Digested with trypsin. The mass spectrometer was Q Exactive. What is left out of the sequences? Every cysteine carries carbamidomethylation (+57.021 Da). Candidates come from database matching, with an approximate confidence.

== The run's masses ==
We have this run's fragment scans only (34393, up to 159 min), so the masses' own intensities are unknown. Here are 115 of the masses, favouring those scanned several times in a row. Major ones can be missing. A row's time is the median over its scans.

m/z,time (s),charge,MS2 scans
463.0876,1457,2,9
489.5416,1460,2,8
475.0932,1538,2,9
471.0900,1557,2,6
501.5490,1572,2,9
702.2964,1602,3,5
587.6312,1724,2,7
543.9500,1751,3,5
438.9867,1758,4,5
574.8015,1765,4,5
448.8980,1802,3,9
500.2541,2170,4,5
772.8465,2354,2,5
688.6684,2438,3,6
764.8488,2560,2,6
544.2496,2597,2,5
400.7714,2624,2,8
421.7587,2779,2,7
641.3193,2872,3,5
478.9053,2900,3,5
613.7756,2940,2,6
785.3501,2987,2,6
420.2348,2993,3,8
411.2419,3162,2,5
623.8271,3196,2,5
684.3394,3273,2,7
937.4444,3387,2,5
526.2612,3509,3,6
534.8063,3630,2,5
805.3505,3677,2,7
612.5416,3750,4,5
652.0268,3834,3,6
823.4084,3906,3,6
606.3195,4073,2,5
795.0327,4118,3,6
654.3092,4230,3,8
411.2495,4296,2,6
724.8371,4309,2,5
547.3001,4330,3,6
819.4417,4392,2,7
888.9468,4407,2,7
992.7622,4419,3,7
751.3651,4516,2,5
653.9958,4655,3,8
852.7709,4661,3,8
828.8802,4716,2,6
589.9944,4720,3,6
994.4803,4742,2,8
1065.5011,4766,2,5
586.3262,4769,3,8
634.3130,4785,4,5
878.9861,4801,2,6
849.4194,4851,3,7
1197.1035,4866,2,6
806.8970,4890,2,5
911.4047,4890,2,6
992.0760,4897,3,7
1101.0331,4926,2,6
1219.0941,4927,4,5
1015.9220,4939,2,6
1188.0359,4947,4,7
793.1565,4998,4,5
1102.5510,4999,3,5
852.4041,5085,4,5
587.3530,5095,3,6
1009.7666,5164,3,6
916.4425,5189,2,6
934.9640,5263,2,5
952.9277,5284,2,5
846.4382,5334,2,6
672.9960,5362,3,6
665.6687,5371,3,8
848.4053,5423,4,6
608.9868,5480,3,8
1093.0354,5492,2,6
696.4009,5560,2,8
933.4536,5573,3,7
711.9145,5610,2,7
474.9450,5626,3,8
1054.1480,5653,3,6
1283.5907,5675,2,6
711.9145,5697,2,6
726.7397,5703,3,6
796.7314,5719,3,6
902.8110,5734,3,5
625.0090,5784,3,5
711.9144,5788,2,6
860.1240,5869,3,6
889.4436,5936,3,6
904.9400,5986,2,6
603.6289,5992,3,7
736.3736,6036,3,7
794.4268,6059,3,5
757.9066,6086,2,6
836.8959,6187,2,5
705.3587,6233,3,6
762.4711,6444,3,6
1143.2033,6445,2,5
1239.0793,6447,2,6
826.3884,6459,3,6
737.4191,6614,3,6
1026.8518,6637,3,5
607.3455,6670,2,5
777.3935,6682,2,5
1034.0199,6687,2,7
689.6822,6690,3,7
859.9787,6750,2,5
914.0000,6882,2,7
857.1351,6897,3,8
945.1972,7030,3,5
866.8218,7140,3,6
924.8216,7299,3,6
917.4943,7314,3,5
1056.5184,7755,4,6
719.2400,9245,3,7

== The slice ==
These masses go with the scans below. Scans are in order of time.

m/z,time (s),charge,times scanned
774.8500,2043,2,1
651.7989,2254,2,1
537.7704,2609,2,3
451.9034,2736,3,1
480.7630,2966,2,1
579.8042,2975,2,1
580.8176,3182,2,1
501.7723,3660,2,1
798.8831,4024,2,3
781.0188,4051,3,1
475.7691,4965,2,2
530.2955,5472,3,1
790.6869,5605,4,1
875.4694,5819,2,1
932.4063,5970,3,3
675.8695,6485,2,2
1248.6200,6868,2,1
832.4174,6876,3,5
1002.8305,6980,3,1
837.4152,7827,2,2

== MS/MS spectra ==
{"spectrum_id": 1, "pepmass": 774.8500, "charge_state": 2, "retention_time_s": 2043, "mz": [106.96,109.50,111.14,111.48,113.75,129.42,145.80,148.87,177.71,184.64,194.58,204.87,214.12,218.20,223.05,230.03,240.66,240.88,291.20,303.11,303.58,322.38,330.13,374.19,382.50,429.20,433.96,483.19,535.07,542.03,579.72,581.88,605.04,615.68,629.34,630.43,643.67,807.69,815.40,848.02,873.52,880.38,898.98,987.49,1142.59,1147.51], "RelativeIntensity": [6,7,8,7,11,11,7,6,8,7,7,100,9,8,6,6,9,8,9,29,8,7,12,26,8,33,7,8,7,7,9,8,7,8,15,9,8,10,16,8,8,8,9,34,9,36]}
Ions assigned:
629.34 → y6+
815.40 → y8+
987.49 → y10+
1147.51 → y11+
303.11 → b3+
Interpretation: MGNVCTAGEGQAPTR (confidence 90%)

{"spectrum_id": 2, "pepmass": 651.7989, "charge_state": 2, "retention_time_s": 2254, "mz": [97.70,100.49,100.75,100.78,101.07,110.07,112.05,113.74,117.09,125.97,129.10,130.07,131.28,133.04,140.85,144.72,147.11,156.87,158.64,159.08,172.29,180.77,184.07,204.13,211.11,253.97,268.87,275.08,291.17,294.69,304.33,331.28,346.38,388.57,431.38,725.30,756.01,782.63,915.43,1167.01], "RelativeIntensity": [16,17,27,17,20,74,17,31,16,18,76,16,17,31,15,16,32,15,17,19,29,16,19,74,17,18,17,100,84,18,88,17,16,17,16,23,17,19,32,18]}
Ions assigned:
147.11 → y1+
204.13 → y2+
291.17 → y3+
915.43 → y8+
275.08 → b2+
725.30 → b6+
129.10 → y1-H2O+
133.04 → a1+
110.07 → imm. H
Interpretation: CNIHEAWTSGK (confidence 90%)

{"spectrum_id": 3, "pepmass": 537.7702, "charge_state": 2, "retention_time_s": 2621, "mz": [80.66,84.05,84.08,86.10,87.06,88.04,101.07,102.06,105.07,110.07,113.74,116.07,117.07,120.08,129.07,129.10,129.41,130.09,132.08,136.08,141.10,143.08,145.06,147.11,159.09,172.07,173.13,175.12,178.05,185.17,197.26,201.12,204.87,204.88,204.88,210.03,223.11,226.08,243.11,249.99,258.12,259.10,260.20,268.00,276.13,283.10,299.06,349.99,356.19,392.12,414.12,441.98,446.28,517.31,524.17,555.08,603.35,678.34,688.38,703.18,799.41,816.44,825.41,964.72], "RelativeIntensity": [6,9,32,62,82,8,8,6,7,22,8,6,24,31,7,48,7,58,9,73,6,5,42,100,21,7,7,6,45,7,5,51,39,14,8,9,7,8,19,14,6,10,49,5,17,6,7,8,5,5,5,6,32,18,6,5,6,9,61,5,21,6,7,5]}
Ions assigned: -
Interpretation: unidentified

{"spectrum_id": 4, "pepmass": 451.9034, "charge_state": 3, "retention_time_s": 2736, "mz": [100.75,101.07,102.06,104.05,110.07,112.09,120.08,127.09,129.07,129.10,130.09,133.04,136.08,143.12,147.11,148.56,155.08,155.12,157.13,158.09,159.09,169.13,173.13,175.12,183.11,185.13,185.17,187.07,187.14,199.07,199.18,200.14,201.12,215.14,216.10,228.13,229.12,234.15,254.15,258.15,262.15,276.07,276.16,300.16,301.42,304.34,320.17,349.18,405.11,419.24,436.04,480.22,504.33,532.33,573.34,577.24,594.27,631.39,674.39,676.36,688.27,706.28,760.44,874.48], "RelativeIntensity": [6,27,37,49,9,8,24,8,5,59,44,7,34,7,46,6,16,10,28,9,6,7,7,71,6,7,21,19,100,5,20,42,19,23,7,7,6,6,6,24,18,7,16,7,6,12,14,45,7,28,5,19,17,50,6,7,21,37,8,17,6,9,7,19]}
Ions assigned:
175.12 → y1+
262.15 → y2+
349.18 → y3+
480.22 → y4+
594.27 → y5+
320.17 → b2+
419.24 → b3+
532.33 → b4+
631.39 → b5+
760.44 → b6+
874.48 → b7+
158.09 → y1-NH3+
577.24 → y5-NH3+
706.28 → y6-NH3+
504.33 → a4+
102.06 → imm. E
104.05 → imm. M
112.09 → imm. R-NH3
136.08 → imm. Y
Interpretation: YRVIVENMSSR (confidence 99%)

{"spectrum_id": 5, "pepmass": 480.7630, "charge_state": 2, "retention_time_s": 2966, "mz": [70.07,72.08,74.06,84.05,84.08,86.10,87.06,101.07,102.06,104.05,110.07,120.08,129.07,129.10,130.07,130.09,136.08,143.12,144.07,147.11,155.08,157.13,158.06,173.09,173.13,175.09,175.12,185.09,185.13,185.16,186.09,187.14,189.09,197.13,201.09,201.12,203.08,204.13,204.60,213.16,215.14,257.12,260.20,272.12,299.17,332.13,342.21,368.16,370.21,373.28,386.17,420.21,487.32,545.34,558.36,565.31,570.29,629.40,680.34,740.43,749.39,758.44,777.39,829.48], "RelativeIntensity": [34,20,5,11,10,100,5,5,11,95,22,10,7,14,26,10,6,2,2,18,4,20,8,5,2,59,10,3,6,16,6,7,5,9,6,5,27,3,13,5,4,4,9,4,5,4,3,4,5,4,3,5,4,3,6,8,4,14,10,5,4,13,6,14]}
Ions assigned:
147.11 → y1+
260.20 → y2+
373.28 → y3+
487.32 → y4+
558.36 → y5+
629.40 → y6+
758.44 → y7+
829.48 → y8+
203.08 → b2+
332.13 → b3+
129.10 → y1-H2O+
130.09 → y1-NH3+
740.43 → y7-H2O+
175.09 → a2+
173.09 → int AE-CO
186.09 → int AN
201.09 → int AE
257.12 → int AAN
272.12 → int AEA
299.17 → int ANI
370.21 → int AANI
386.17 → int EAAN
84.05 → imm. E-H2O
84.08 → imm. K-NH3
86.10 → imm. L/I
87.06 → imm. N
102.06 → imm. E
104.05 → imm. M
Interpretation: MAEAANILK (confidence 99%)

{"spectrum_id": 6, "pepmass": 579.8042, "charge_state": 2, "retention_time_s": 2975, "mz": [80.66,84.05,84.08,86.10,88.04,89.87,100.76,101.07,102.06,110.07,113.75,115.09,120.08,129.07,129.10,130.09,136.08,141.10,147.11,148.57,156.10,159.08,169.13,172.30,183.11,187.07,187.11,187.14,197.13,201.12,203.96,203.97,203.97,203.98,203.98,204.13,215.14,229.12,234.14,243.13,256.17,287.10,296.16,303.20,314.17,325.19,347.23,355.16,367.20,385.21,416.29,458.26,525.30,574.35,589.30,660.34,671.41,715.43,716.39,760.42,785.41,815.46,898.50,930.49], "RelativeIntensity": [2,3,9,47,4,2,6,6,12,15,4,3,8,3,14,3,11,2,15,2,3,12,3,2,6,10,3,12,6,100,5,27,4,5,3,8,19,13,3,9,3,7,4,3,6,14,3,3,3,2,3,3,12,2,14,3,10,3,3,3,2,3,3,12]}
Ions assigned:
147.11 → y1+
234.14 → y2+
347.23 → y3+
574.35 → y5+
671.41 → y6+
815.46 → y8+
930.49 → y9+
229.12 → b2+
129.10 → y1-H2O+
130.09 → y1-NH3+
458.26 → y4-NH3+
88.04 → a1+
201.12 → a2+
325.19 → int PVQ
525.30 → int PVQLS
84.05 → imm. Q-NH3
84.08 → imm. K-NH3
86.10 → imm. L/I
101.07 → imm. Q
Interpretation: DIDGSPVQLSK (confidence 99%)

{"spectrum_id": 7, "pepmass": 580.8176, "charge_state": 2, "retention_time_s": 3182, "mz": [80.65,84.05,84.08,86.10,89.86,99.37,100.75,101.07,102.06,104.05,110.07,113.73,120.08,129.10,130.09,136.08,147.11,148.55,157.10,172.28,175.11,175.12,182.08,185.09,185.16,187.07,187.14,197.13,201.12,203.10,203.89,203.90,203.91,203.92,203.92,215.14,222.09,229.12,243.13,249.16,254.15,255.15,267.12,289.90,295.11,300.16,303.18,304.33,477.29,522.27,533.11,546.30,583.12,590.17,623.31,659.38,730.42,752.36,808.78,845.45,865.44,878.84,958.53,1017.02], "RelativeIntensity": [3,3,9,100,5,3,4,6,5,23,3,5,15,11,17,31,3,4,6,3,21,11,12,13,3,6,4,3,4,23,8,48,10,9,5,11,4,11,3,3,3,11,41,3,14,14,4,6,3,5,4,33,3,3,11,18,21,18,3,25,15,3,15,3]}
Ions assigned:
175.12 → y1+
303.18 → y2+
546.30 → y5+
659.38 → y6+
730.42 → y7+
845.45 → y8+
958.53 → y9+
203.10 → b2+
185.09 → b2-H2O+
175.11 → a2+
300.16 → int LDA
84.05 → imm. Q-NH3
86.10 → imm. L/I
101.07 → imm. Q
Interpretation: TTLDALGSVQR (confidence 99%)

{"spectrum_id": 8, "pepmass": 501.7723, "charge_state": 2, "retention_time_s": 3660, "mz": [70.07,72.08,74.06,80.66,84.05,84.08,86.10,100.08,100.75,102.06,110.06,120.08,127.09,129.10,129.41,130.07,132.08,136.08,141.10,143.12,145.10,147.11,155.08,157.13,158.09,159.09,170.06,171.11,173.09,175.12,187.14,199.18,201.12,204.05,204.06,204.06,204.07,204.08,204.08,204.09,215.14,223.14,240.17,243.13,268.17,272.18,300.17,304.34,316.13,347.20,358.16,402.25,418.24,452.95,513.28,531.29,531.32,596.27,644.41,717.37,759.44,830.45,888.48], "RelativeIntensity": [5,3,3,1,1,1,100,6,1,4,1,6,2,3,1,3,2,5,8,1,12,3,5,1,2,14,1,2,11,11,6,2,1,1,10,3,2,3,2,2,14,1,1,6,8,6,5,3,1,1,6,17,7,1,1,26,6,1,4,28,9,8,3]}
Ions assigned:
175.12 → y1+
402.25 → y4+
531.29 → y5+
717.37 → y6+
830.45 → y7+
173.09 → b2+
158.09 → y1-NH3+
513.28 → y5-H2O+
155.08 → b2-H2O+
268.17 → b3-H2O+
145.10 → a2+
143.12 → int GI-CO
171.11 → int GI
187.14 → int TL-CO
215.14 → int TL
272.18 → int LW-CO
300.17 → int LW
316.13 → int WE
74.06 → imm. T
84.05 → imm. E-H2O
86.10 → imm. L/I
102.06 → imm. E
159.09 → imm. W
Interpretation: ATLWEGGIR (confidence 95%)

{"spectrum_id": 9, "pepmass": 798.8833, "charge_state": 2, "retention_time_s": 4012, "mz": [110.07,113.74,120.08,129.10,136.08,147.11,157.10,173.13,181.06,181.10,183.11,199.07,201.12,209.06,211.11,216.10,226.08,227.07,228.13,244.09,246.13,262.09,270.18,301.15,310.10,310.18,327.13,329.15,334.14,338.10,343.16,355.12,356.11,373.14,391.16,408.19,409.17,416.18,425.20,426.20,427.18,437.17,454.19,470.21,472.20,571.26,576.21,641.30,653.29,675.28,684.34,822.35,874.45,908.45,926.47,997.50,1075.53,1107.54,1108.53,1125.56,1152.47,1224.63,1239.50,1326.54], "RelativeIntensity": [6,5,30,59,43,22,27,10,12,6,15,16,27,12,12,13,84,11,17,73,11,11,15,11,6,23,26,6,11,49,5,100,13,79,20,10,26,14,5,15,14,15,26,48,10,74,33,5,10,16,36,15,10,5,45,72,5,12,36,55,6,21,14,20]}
Ions assigned:
147.11 → y1+
310.18 → y2+
470.21 → y3+
571.26 → y4+
684.34 → y5+
926.47 → y7+
997.50 → y8+
1125.56 → y9+
1224.63 → y10+
244.09 → b2+
373.14 → b3+
472.20 → b4+
129.10 → y1-H2O+
908.45 → y7-H2O+
1107.54 → y9-H2O+
1108.53 → y9-NH3+
226.08 → b2-H2O+
227.07 → b2-NH3+
355.12 → b3-H2O+
356.11 → b3-NH3+
454.19 → b4-H2O+
653.29 → b6-H2O+
216.10 → a2+
228.13 → int VQ
262.09 → int TC
329.15 → int QAE
343.16 → int NEV
136.08 → imm. Y
Interpretation: ENEVQAELLTCYK (confidence 99%)

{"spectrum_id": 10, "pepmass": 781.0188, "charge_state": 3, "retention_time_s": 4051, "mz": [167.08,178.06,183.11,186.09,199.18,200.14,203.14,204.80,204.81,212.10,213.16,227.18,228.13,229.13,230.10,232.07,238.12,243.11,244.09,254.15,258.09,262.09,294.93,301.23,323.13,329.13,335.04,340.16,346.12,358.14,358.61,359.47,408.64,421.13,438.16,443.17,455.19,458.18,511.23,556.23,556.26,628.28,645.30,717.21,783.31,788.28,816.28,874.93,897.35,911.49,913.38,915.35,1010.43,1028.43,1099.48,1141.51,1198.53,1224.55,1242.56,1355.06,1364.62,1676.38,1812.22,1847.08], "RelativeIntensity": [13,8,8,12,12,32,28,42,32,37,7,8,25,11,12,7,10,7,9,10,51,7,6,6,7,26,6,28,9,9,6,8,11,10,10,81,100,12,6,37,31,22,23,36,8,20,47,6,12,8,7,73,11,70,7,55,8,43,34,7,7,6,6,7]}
Ions assigned:
203.14 → y2+
645.30 → y6+
1099.48 → y10+
717.21 → b6+
816.28 → b7+
408.64 → b7++
915.35 → b8+
458.18 → b8++
1028.43 → b9+
1141.51 → b10+
1242.56 → b11+
628.28 → y6-NH3+
1224.55 → b11-H2O+
788.28 → a7+
329.13 → int PCA
340.16 → int PNQ
346.12 → int CAN
358.14 → int NQD
443.17 → int PCAN
455.19 → int PNQD
556.26 → int PCANL
Interpretation: CCDGSHVVLITPNQDPCANLA (confidence 90%)

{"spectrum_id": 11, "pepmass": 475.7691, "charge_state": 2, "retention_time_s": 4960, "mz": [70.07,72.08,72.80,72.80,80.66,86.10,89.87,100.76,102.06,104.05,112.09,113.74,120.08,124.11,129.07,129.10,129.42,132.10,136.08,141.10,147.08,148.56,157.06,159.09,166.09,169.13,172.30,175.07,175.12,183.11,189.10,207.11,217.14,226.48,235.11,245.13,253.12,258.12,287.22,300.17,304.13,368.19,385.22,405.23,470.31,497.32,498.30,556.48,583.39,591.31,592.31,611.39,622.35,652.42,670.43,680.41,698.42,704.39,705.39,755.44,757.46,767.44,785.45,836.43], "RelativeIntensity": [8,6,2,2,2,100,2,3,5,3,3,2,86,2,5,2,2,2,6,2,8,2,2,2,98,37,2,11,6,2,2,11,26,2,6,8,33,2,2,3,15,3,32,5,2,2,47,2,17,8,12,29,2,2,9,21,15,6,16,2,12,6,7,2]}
Ions assigned:
166.09 → y1+
253.12 → y2+
385.22 → b3+
498.30 → b4+
611.39 → b5+
698.42 → b6+
785.45 → b7+
235.11 → y2-H2O+
368.19 → b3-NH3+
680.41 → b6-H2O+
767.44 → b7-H2O+
470.31 → a4+
583.39 → a5+
670.43 → a6+
757.46 → a7+
147.08 → int SS-CO
157.06 → int SS-H2O
175.07 → int SS
86.10 → imm. L/I
112.09 → imm. R-NH3
120.08 → imm. F
Interpretation: RLDILSSF (confidence 98%)

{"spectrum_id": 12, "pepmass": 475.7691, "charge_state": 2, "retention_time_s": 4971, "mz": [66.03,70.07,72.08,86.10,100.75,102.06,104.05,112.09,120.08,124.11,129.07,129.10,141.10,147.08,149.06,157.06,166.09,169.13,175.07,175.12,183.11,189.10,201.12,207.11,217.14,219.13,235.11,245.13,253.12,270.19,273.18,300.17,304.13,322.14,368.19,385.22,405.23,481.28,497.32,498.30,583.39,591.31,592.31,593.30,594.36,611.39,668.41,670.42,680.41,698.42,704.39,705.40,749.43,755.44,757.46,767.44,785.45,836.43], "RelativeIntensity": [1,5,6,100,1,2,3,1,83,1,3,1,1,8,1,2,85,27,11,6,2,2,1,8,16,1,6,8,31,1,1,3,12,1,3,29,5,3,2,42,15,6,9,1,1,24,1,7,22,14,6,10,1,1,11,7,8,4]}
The same precursor as scan 11 and at about the same time. The peaks in common include scan 11's b3+, b4+, b5+, b6+, b7+, y1+ and y2+.
Ions assigned:
166.09 → y1+
253.12 → y2+
270.19 → b2+
385.22 → b3+
498.30 → b4+
611.39 → b5+
698.42 → b6+
785.45 → b7+
235.11 → y2-H2O+
322.14 → y3-H2O+
368.19 → b3-NH3+
481.28 → b4-NH3+
594.36 → b5-NH3+
680.41 → b6-H2O+
767.44 → b7-H2O+
583.39 → a5+
670.42 → a6+
757.46 → a7+
147.08 → int SS-CO
157.06 → int SS-H2O
175.07 → int SS
183.11 → int LS-H2O
201.12 → int LS
86.10 → imm. L/I
112.09 → imm. R-NH3
120.08 → imm. F
Interpretation: RLDILSSF (confidence 99%)

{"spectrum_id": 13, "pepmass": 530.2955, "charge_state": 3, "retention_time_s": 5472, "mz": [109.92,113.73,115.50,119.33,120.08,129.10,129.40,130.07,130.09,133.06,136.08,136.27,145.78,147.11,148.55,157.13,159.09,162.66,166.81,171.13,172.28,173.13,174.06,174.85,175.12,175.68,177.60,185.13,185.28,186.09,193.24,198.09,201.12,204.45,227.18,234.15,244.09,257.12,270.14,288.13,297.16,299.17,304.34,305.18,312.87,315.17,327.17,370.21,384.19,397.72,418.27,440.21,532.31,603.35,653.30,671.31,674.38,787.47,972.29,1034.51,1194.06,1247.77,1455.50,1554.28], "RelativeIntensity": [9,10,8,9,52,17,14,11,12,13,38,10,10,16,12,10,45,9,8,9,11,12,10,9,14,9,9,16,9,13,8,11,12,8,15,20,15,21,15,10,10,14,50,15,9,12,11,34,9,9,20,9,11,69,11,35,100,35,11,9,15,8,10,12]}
Ions assigned:
147.11 → y1+
234.15 → y2+
305.18 → y3+
418.27 → y4+
532.31 → y5+
603.35 → y6+
674.38 → y7+
787.47 → y8+
315.17 → b3+
129.10 → y1-H2O+
130.09 → y1-NH3+
201.12 → y4-NH3++
198.09 → b2-H2O+
297.16 → b3-H2O+
671.31 → b6-H2O+
257.12 → int AAN
299.17 → int ANL
370.21 → int IAAN
159.09 → imm. W
Interpretation: QSVWTSLIAANLASK (confidence 99%)

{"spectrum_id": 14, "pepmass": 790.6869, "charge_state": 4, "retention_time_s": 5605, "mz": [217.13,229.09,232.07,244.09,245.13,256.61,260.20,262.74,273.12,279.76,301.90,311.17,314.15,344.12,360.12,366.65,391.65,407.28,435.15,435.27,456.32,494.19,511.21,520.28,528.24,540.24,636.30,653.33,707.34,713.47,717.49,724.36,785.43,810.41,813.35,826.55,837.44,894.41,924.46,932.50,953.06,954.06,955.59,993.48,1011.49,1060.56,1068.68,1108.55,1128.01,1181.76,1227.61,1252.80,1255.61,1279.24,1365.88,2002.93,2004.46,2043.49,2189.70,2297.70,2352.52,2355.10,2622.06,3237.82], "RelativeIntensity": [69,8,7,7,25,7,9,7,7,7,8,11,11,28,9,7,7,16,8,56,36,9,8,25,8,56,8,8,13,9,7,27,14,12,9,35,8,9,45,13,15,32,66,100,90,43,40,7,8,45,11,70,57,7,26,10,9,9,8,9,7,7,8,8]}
Ions assigned:
260.20 → y2+
456.32 → y4+
713.47 → y6+
826.55 → y7+
955.59 → y8+
1068.68 → y9+
1181.76 → y10+
1252.80 → y11+
1365.88 → y12+
953.06 → y17++
435.27 → b4+
810.41 → b7+
924.46 → b8+
1011.49 → b9+
1255.61 → b11+
993.48 → b9-H2O+
407.28 → a4+
1227.61 → a11+
217.13 → int PF-CO
229.09 → int NN
245.13 → int PF
311.17 → int PVN
344.12 → int NND
540.24 → int PVNND
653.33 → int PVNNDI
Interpretation: VVVHPDYNSPFPVNNDIALIELTRPVIK (confidence 99%)

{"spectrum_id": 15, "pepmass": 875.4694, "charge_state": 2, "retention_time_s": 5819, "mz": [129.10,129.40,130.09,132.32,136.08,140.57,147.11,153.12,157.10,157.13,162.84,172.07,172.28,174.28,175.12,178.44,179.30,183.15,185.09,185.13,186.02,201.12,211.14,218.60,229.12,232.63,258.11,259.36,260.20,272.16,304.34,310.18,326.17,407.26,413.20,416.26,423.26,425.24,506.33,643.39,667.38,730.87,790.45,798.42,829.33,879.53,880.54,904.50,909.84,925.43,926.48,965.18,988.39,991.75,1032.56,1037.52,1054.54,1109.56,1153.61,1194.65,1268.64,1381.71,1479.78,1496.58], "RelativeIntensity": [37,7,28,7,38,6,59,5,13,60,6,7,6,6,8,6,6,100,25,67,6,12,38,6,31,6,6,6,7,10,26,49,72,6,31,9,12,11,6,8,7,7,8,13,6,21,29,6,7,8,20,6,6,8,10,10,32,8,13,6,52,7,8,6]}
Ions assigned:
147.11 → y1+
310.18 → y2+
423.26 → y3+
667.38 → y5+
798.42 → y6+
926.48 → y7+
1054.54 → y8+
1153.61 → y9+
1268.64 → y10+
1381.71 → y11+
185.13 → b2+
272.16 → b3+
129.10 → y1-H2O+
130.09 → y1-NH3+
1037.52 → y8-NH3+
157.13 → a2+
157.10 → int SP-CO
183.15 → int PI-CO
185.09 → int SP
201.12 → int LS
211.14 → int PI
229.12 → int ID
326.17 → int PID
413.20 → int SPID
425.24 → int PIDV
136.08 → imm. Y
Interpretation: ALSPIDVQQMMLLYK (confidence 99%)

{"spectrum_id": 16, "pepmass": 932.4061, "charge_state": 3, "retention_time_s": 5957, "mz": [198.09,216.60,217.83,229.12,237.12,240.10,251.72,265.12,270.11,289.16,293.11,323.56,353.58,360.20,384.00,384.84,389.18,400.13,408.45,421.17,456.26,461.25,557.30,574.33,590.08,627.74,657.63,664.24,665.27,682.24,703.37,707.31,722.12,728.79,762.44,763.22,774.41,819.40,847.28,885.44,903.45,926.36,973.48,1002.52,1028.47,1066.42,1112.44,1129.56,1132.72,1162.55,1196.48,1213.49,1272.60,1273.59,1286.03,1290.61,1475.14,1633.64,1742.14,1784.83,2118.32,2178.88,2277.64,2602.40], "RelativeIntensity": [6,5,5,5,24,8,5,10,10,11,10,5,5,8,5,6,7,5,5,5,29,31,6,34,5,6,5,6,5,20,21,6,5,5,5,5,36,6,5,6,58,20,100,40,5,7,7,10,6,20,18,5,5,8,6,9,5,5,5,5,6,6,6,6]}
Ions assigned:
289.16 → y3+
360.20 → y4+
461.25 → y5+
574.33 → y6+
703.37 → y7+
774.41 → y8+
903.45 → y9+
1002.52 → y10+
1162.55 → y11+
1290.61 → y12+
682.24 → b6+
926.36 → b8+
1112.44 → b9+
1213.49 → b10+
1633.64 → b13+
557.30 → y6-NH3+
885.44 → y9-H2O+
1272.60 → y12-H2O+
1273.59 → y12-NH3+
229.12 → int VE
237.12 → int TY-CO
265.12 → int TY
293.11 → int YE
421.17 → int YEQ
Interpretation: DDAQHDPFWTYEQCVEAELTAGGR (confidence 99%)

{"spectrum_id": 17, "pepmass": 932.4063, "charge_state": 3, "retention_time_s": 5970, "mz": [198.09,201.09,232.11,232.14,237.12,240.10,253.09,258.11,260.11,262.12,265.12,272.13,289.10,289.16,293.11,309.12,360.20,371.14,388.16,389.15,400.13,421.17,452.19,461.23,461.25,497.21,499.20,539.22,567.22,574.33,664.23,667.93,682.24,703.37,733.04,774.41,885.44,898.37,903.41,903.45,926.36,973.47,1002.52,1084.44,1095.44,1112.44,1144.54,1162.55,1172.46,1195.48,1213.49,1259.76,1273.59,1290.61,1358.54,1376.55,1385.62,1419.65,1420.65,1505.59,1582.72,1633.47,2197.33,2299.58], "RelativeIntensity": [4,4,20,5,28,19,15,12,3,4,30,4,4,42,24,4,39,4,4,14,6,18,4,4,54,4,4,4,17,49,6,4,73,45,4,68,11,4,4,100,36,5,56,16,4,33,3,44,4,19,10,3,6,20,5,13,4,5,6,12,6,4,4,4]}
The same precursor as scan 16 and at about the same time. Recurring here: scan 16's y5+, y6+, y7+, y8+, y9+, y10+, y11+ and y12+.
Ions assigned:
232.14 → y2+
289.16 → y3+
360.20 → y4+
461.25 → y5+
574.33 → y6+
703.37 → y7+
774.41 → y8+
903.45 → y9+
1002.52 → y10+
1162.55 → y11+
1290.61 → y12+
1419.65 → y13+
1582.72 → y14+
567.22 → b5+
682.24 → b6+
926.36 → b8+
1112.44 → b9+
1213.49 → b10+
1376.55 → b11+
1505.59 → b12+
272.13 → y3-NH3+
885.44 → y9-H2O+
1144.54 → y11-H2O+
1273.59 → y12-NH3+
664.23 → b6-H2O+
1195.48 → b10-H2O+
1358.54 → b11-H2O+
539.22 → a5+
898.37 → a8+
1084.44 → a9+
201.09 → int EA
232.11 → int CV-CO
237.12 → int TY-CO
240.10 → int EQ-H2O
253.09 → int HD
258.11 → int EQ
260.11 → int CV
265.12 → int TY
289.10 → int QC
293.11 → int YE
371.14 → int CVE-H2O
388.16 → int QCV
389.15 → int CVE
421.17 → int YEQ
452.19 → int DAQH
497.21 → int HDPF
1420.65 → y13+ M+1
Interpretation: DDAQHDPFWTYEQCVEAELTAGGR (confidence 99%)

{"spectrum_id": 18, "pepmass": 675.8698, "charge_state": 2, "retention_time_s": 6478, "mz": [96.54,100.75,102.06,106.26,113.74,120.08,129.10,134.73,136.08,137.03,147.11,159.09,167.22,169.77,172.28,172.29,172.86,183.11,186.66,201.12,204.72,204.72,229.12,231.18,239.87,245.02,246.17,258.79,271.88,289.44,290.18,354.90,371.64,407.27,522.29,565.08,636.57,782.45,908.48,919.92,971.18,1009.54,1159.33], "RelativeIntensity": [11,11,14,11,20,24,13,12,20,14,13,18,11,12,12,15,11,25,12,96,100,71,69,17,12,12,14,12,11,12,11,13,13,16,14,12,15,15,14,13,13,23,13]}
Ions assigned:
147.11 → y1+
407.27 → y3+
522.29 → y4+
908.48 → y7+
1009.54 → y8+
229.12 → b2+
129.10 → y1-H2O+
102.06 → a1+
201.12 → a2+
120.08 → imm. F
159.09 → imm. W
Interpretation: EVITSLWDFLK (confidence 90%)

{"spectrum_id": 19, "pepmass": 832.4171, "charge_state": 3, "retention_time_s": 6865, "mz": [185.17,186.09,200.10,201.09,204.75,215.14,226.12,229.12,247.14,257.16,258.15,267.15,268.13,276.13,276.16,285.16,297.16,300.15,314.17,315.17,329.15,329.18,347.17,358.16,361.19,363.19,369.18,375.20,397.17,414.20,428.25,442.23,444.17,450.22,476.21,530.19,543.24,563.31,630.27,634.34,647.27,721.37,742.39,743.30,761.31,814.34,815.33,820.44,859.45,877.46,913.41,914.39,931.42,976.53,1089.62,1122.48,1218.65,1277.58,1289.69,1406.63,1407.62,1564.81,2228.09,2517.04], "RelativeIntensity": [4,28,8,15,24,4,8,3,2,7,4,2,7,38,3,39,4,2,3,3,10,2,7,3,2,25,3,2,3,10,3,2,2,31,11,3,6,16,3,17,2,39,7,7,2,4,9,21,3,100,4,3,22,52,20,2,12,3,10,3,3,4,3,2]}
Ions assigned:
276.16 → y2+
363.19 → y3+
450.22 → y4+
563.31 → y5+
634.34 → y6+
721.37 → y7+
361.19 → y7++
820.44 → y8+
877.46 → y9+
976.53 → y10+
1089.62 → y11+
1218.65 → y12+
1289.69 → y13+
1564.81 → y15+
186.09 → b2+
285.16 → b3+
414.20 → b4+
543.24 → b5+
630.27 → b6+
761.31 → b7+
931.42 → b9+
1277.58 → b12+
1406.63 → b13+
258.15 → y2-H2O+
859.45 → y9-H2O+
267.15 → b3-H2O+
268.13 → b3-NH3+
397.17 → b4-NH3+
743.30 → b7-H2O+
814.34 → b8-H2O+
815.33 → b8-NH3+
913.41 → b9-H2O+
914.39 → b9-NH3+
257.16 → a3+
200.10 → int QA
201.09 → int AE
229.12 → int VE
247.14 → int VF
276.13 → int FQ
300.15 → int AVE
314.17 → int AEI
315.17 → int GVSA
329.15 → int QAE
347.17 → int FQA
358.16 → int VEE
375.20 → int VFQ
442.23 → int QAEI
476.21 → int FQAE
1407.62 → b13+ M+1
Interpretation: NAVEESMAVFQAEIVGVSALSSEK (confidence 99%)

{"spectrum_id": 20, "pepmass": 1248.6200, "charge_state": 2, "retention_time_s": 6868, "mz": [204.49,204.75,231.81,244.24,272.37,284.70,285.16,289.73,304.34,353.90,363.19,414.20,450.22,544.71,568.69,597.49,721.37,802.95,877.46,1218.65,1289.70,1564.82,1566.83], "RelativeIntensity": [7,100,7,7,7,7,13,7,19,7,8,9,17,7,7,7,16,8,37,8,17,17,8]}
Ions assigned:
363.19 → y3+
450.22 → y4+
721.37 → y7+
877.46 → y9+
1218.65 → y12+
1289.70 → y13+
1564.82 → y15+
285.16 → b3+
414.20 → b4+
Interpretation: NAVEESMAVFQAEIVGVSALSSEK with an M+1 precursor (confidence 90%)

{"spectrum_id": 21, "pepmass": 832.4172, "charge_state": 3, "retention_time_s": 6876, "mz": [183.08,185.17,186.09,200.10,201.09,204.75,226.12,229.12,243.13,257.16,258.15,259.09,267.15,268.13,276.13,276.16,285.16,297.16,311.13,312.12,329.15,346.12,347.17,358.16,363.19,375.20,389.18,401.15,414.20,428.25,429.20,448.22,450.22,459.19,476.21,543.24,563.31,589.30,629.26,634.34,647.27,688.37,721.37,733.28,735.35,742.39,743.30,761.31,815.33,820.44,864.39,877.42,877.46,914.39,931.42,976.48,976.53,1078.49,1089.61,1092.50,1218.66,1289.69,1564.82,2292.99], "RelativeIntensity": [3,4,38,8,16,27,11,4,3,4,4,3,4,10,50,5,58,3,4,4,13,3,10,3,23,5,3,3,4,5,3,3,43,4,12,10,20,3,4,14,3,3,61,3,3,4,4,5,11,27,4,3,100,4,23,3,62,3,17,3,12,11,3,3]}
Same precursor as scan 19 and at about the same time. Recurring here: scan 19's y7+, y8+, y9+, y10+, y11+, y12+, y13+ and y15+.
Ions assigned:
276.16 → y2+
363.19 → y3+
450.22 → y4+
563.31 → y5+
634.34 → y6+
721.37 → y7+
820.44 → y8+
877.46 → y9+
976.53 → y10+
1089.61 → y11+
1218.66 → y12+
1289.69 → y13+
1564.82 → y15+
186.09 → b2+
285.16 → b3+
414.20 → b4+
543.24 → b5+
761.31 → b7+
931.42 → b9+
1078.49 → b10+
258.15 → y2-H2O+
267.15 → b3-H2O+
268.13 → b3-NH3+
743.30 → b7-H2O+
815.33 → b8-NH3+
914.39 → b9-NH3+
257.16 → a3+
183.08 → int AE-H2O
200.10 → int QA
201.09 → int AE
229.12 → int VE
243.13 → int EI
259.09 → int EE
276.13 → int FQ
311.13 → int QAE-H2O
329.15 → int QAE
346.12 → int EES
347.17 → int FQA
358.16 → int VEE
375.20 → int VFQ
389.18 → int SMAV
429.20 → int AVEE
476.21 → int FQAE
Interpretation: NAVEESMAVFQAEIVGVSALSSEK (confidence 99%)

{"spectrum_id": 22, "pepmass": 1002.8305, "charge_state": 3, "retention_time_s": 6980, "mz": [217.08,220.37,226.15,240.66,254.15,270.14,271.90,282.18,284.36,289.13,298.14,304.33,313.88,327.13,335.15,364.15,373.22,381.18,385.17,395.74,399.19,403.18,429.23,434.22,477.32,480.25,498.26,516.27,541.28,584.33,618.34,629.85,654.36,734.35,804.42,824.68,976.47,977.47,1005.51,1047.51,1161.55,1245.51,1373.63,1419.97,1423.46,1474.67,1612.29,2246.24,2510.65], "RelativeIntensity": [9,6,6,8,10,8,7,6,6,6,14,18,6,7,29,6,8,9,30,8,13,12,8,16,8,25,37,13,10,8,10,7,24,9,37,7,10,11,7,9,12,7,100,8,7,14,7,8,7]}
Ions assigned:
335.15 → y2+
434.22 → y3+
618.34 → y5+
804.42 → y6+
976.47 → y8+
1047.51 → y9+
1161.55 → y10+
1373.63 → y12+
1474.67 → y13+
217.08 → b2+
403.18 → b4+
516.27 → b5+
298.14 → b3-H2O+
385.17 → b4-H2O+
498.26 → b5-H2O+
254.15 → int PGV
327.13 → int PDN
977.47 → y8+ M+1
Interpretation: DTVSLLPGVFGTLTMTPDNAGDWALVCR (confidence 90%)

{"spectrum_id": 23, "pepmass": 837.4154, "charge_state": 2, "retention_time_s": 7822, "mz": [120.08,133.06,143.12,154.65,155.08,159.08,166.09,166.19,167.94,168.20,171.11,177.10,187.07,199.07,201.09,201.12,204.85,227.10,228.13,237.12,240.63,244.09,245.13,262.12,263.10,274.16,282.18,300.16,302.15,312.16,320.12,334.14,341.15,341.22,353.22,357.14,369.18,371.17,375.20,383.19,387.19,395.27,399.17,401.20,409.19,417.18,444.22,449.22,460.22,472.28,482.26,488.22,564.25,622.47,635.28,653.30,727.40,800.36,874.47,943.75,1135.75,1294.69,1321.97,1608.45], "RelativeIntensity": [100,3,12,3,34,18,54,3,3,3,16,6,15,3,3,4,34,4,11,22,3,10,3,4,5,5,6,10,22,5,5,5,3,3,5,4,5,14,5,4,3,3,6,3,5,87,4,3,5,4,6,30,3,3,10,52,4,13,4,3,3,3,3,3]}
Ions assigned:
166.09 → y1+
237.12 → y2+
653.30 → y6+
800.36 → y7+
171.11 → b2+
300.16 → b3+
387.19 → b4+
727.40 → b7+
874.47 → b8+
334.14 → y3-H2O+
635.28 → y6-H2O+
369.18 → b4-H2O+
482.26 → b5-H2O+
143.12 → a2+
155.08 → int PG
159.08 → int DA-CO
187.07 → int DA
201.09 → int AE
201.12 → int SI
228.13 → int LN
245.13 → int FP
262.12 → int NF
263.10 → int FD
302.15 → int FPG
320.12 → int GFD
341.22 → int ILN
375.20 → int LNF
401.20 → int AESI
409.19 → int NFF
417.18 → int PGFD
449.22 → int FFPG
488.22 → int PGFDA
120.08 → imm. F
Interpretation: VAESILNFFPGFDAF (confidence 99%)

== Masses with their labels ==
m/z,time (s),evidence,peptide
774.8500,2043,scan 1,MGNVCTAGEGQAPTR
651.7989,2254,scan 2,CNIHEAWTSGK
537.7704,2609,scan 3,not assigned
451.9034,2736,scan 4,YRVIVENMSSR
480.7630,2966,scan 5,MAEAANILK
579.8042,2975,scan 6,DIDGSPVQLSK
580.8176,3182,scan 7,TTLDALGSVQR
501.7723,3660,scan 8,ATLWEGGIR
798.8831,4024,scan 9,ENEVQAELLTCYK
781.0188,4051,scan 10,CCDGSHVVLITPNQDPCANLA
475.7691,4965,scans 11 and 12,RLDILSSF
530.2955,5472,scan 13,QSVWTSLIAANLASK
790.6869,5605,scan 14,VVVHPDYNSPFPVNNDIALIELTRPVIK
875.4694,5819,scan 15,ALSPIDVQQMMLLYK
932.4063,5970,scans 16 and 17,DDAQHDPFWTYEQCVEAELTAGGR
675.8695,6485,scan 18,EVITSLWDFLK
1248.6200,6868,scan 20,NAVEESMAVFQAEIVGVSALSSEK with an M+1 precursor
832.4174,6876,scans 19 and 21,NAVEESMAVFQAEIVGVSALSSEK
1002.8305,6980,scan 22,DTVSLLPGVFGTLTMTPDNAGDWALVCR
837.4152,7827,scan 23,VAESILNFFPGFDAF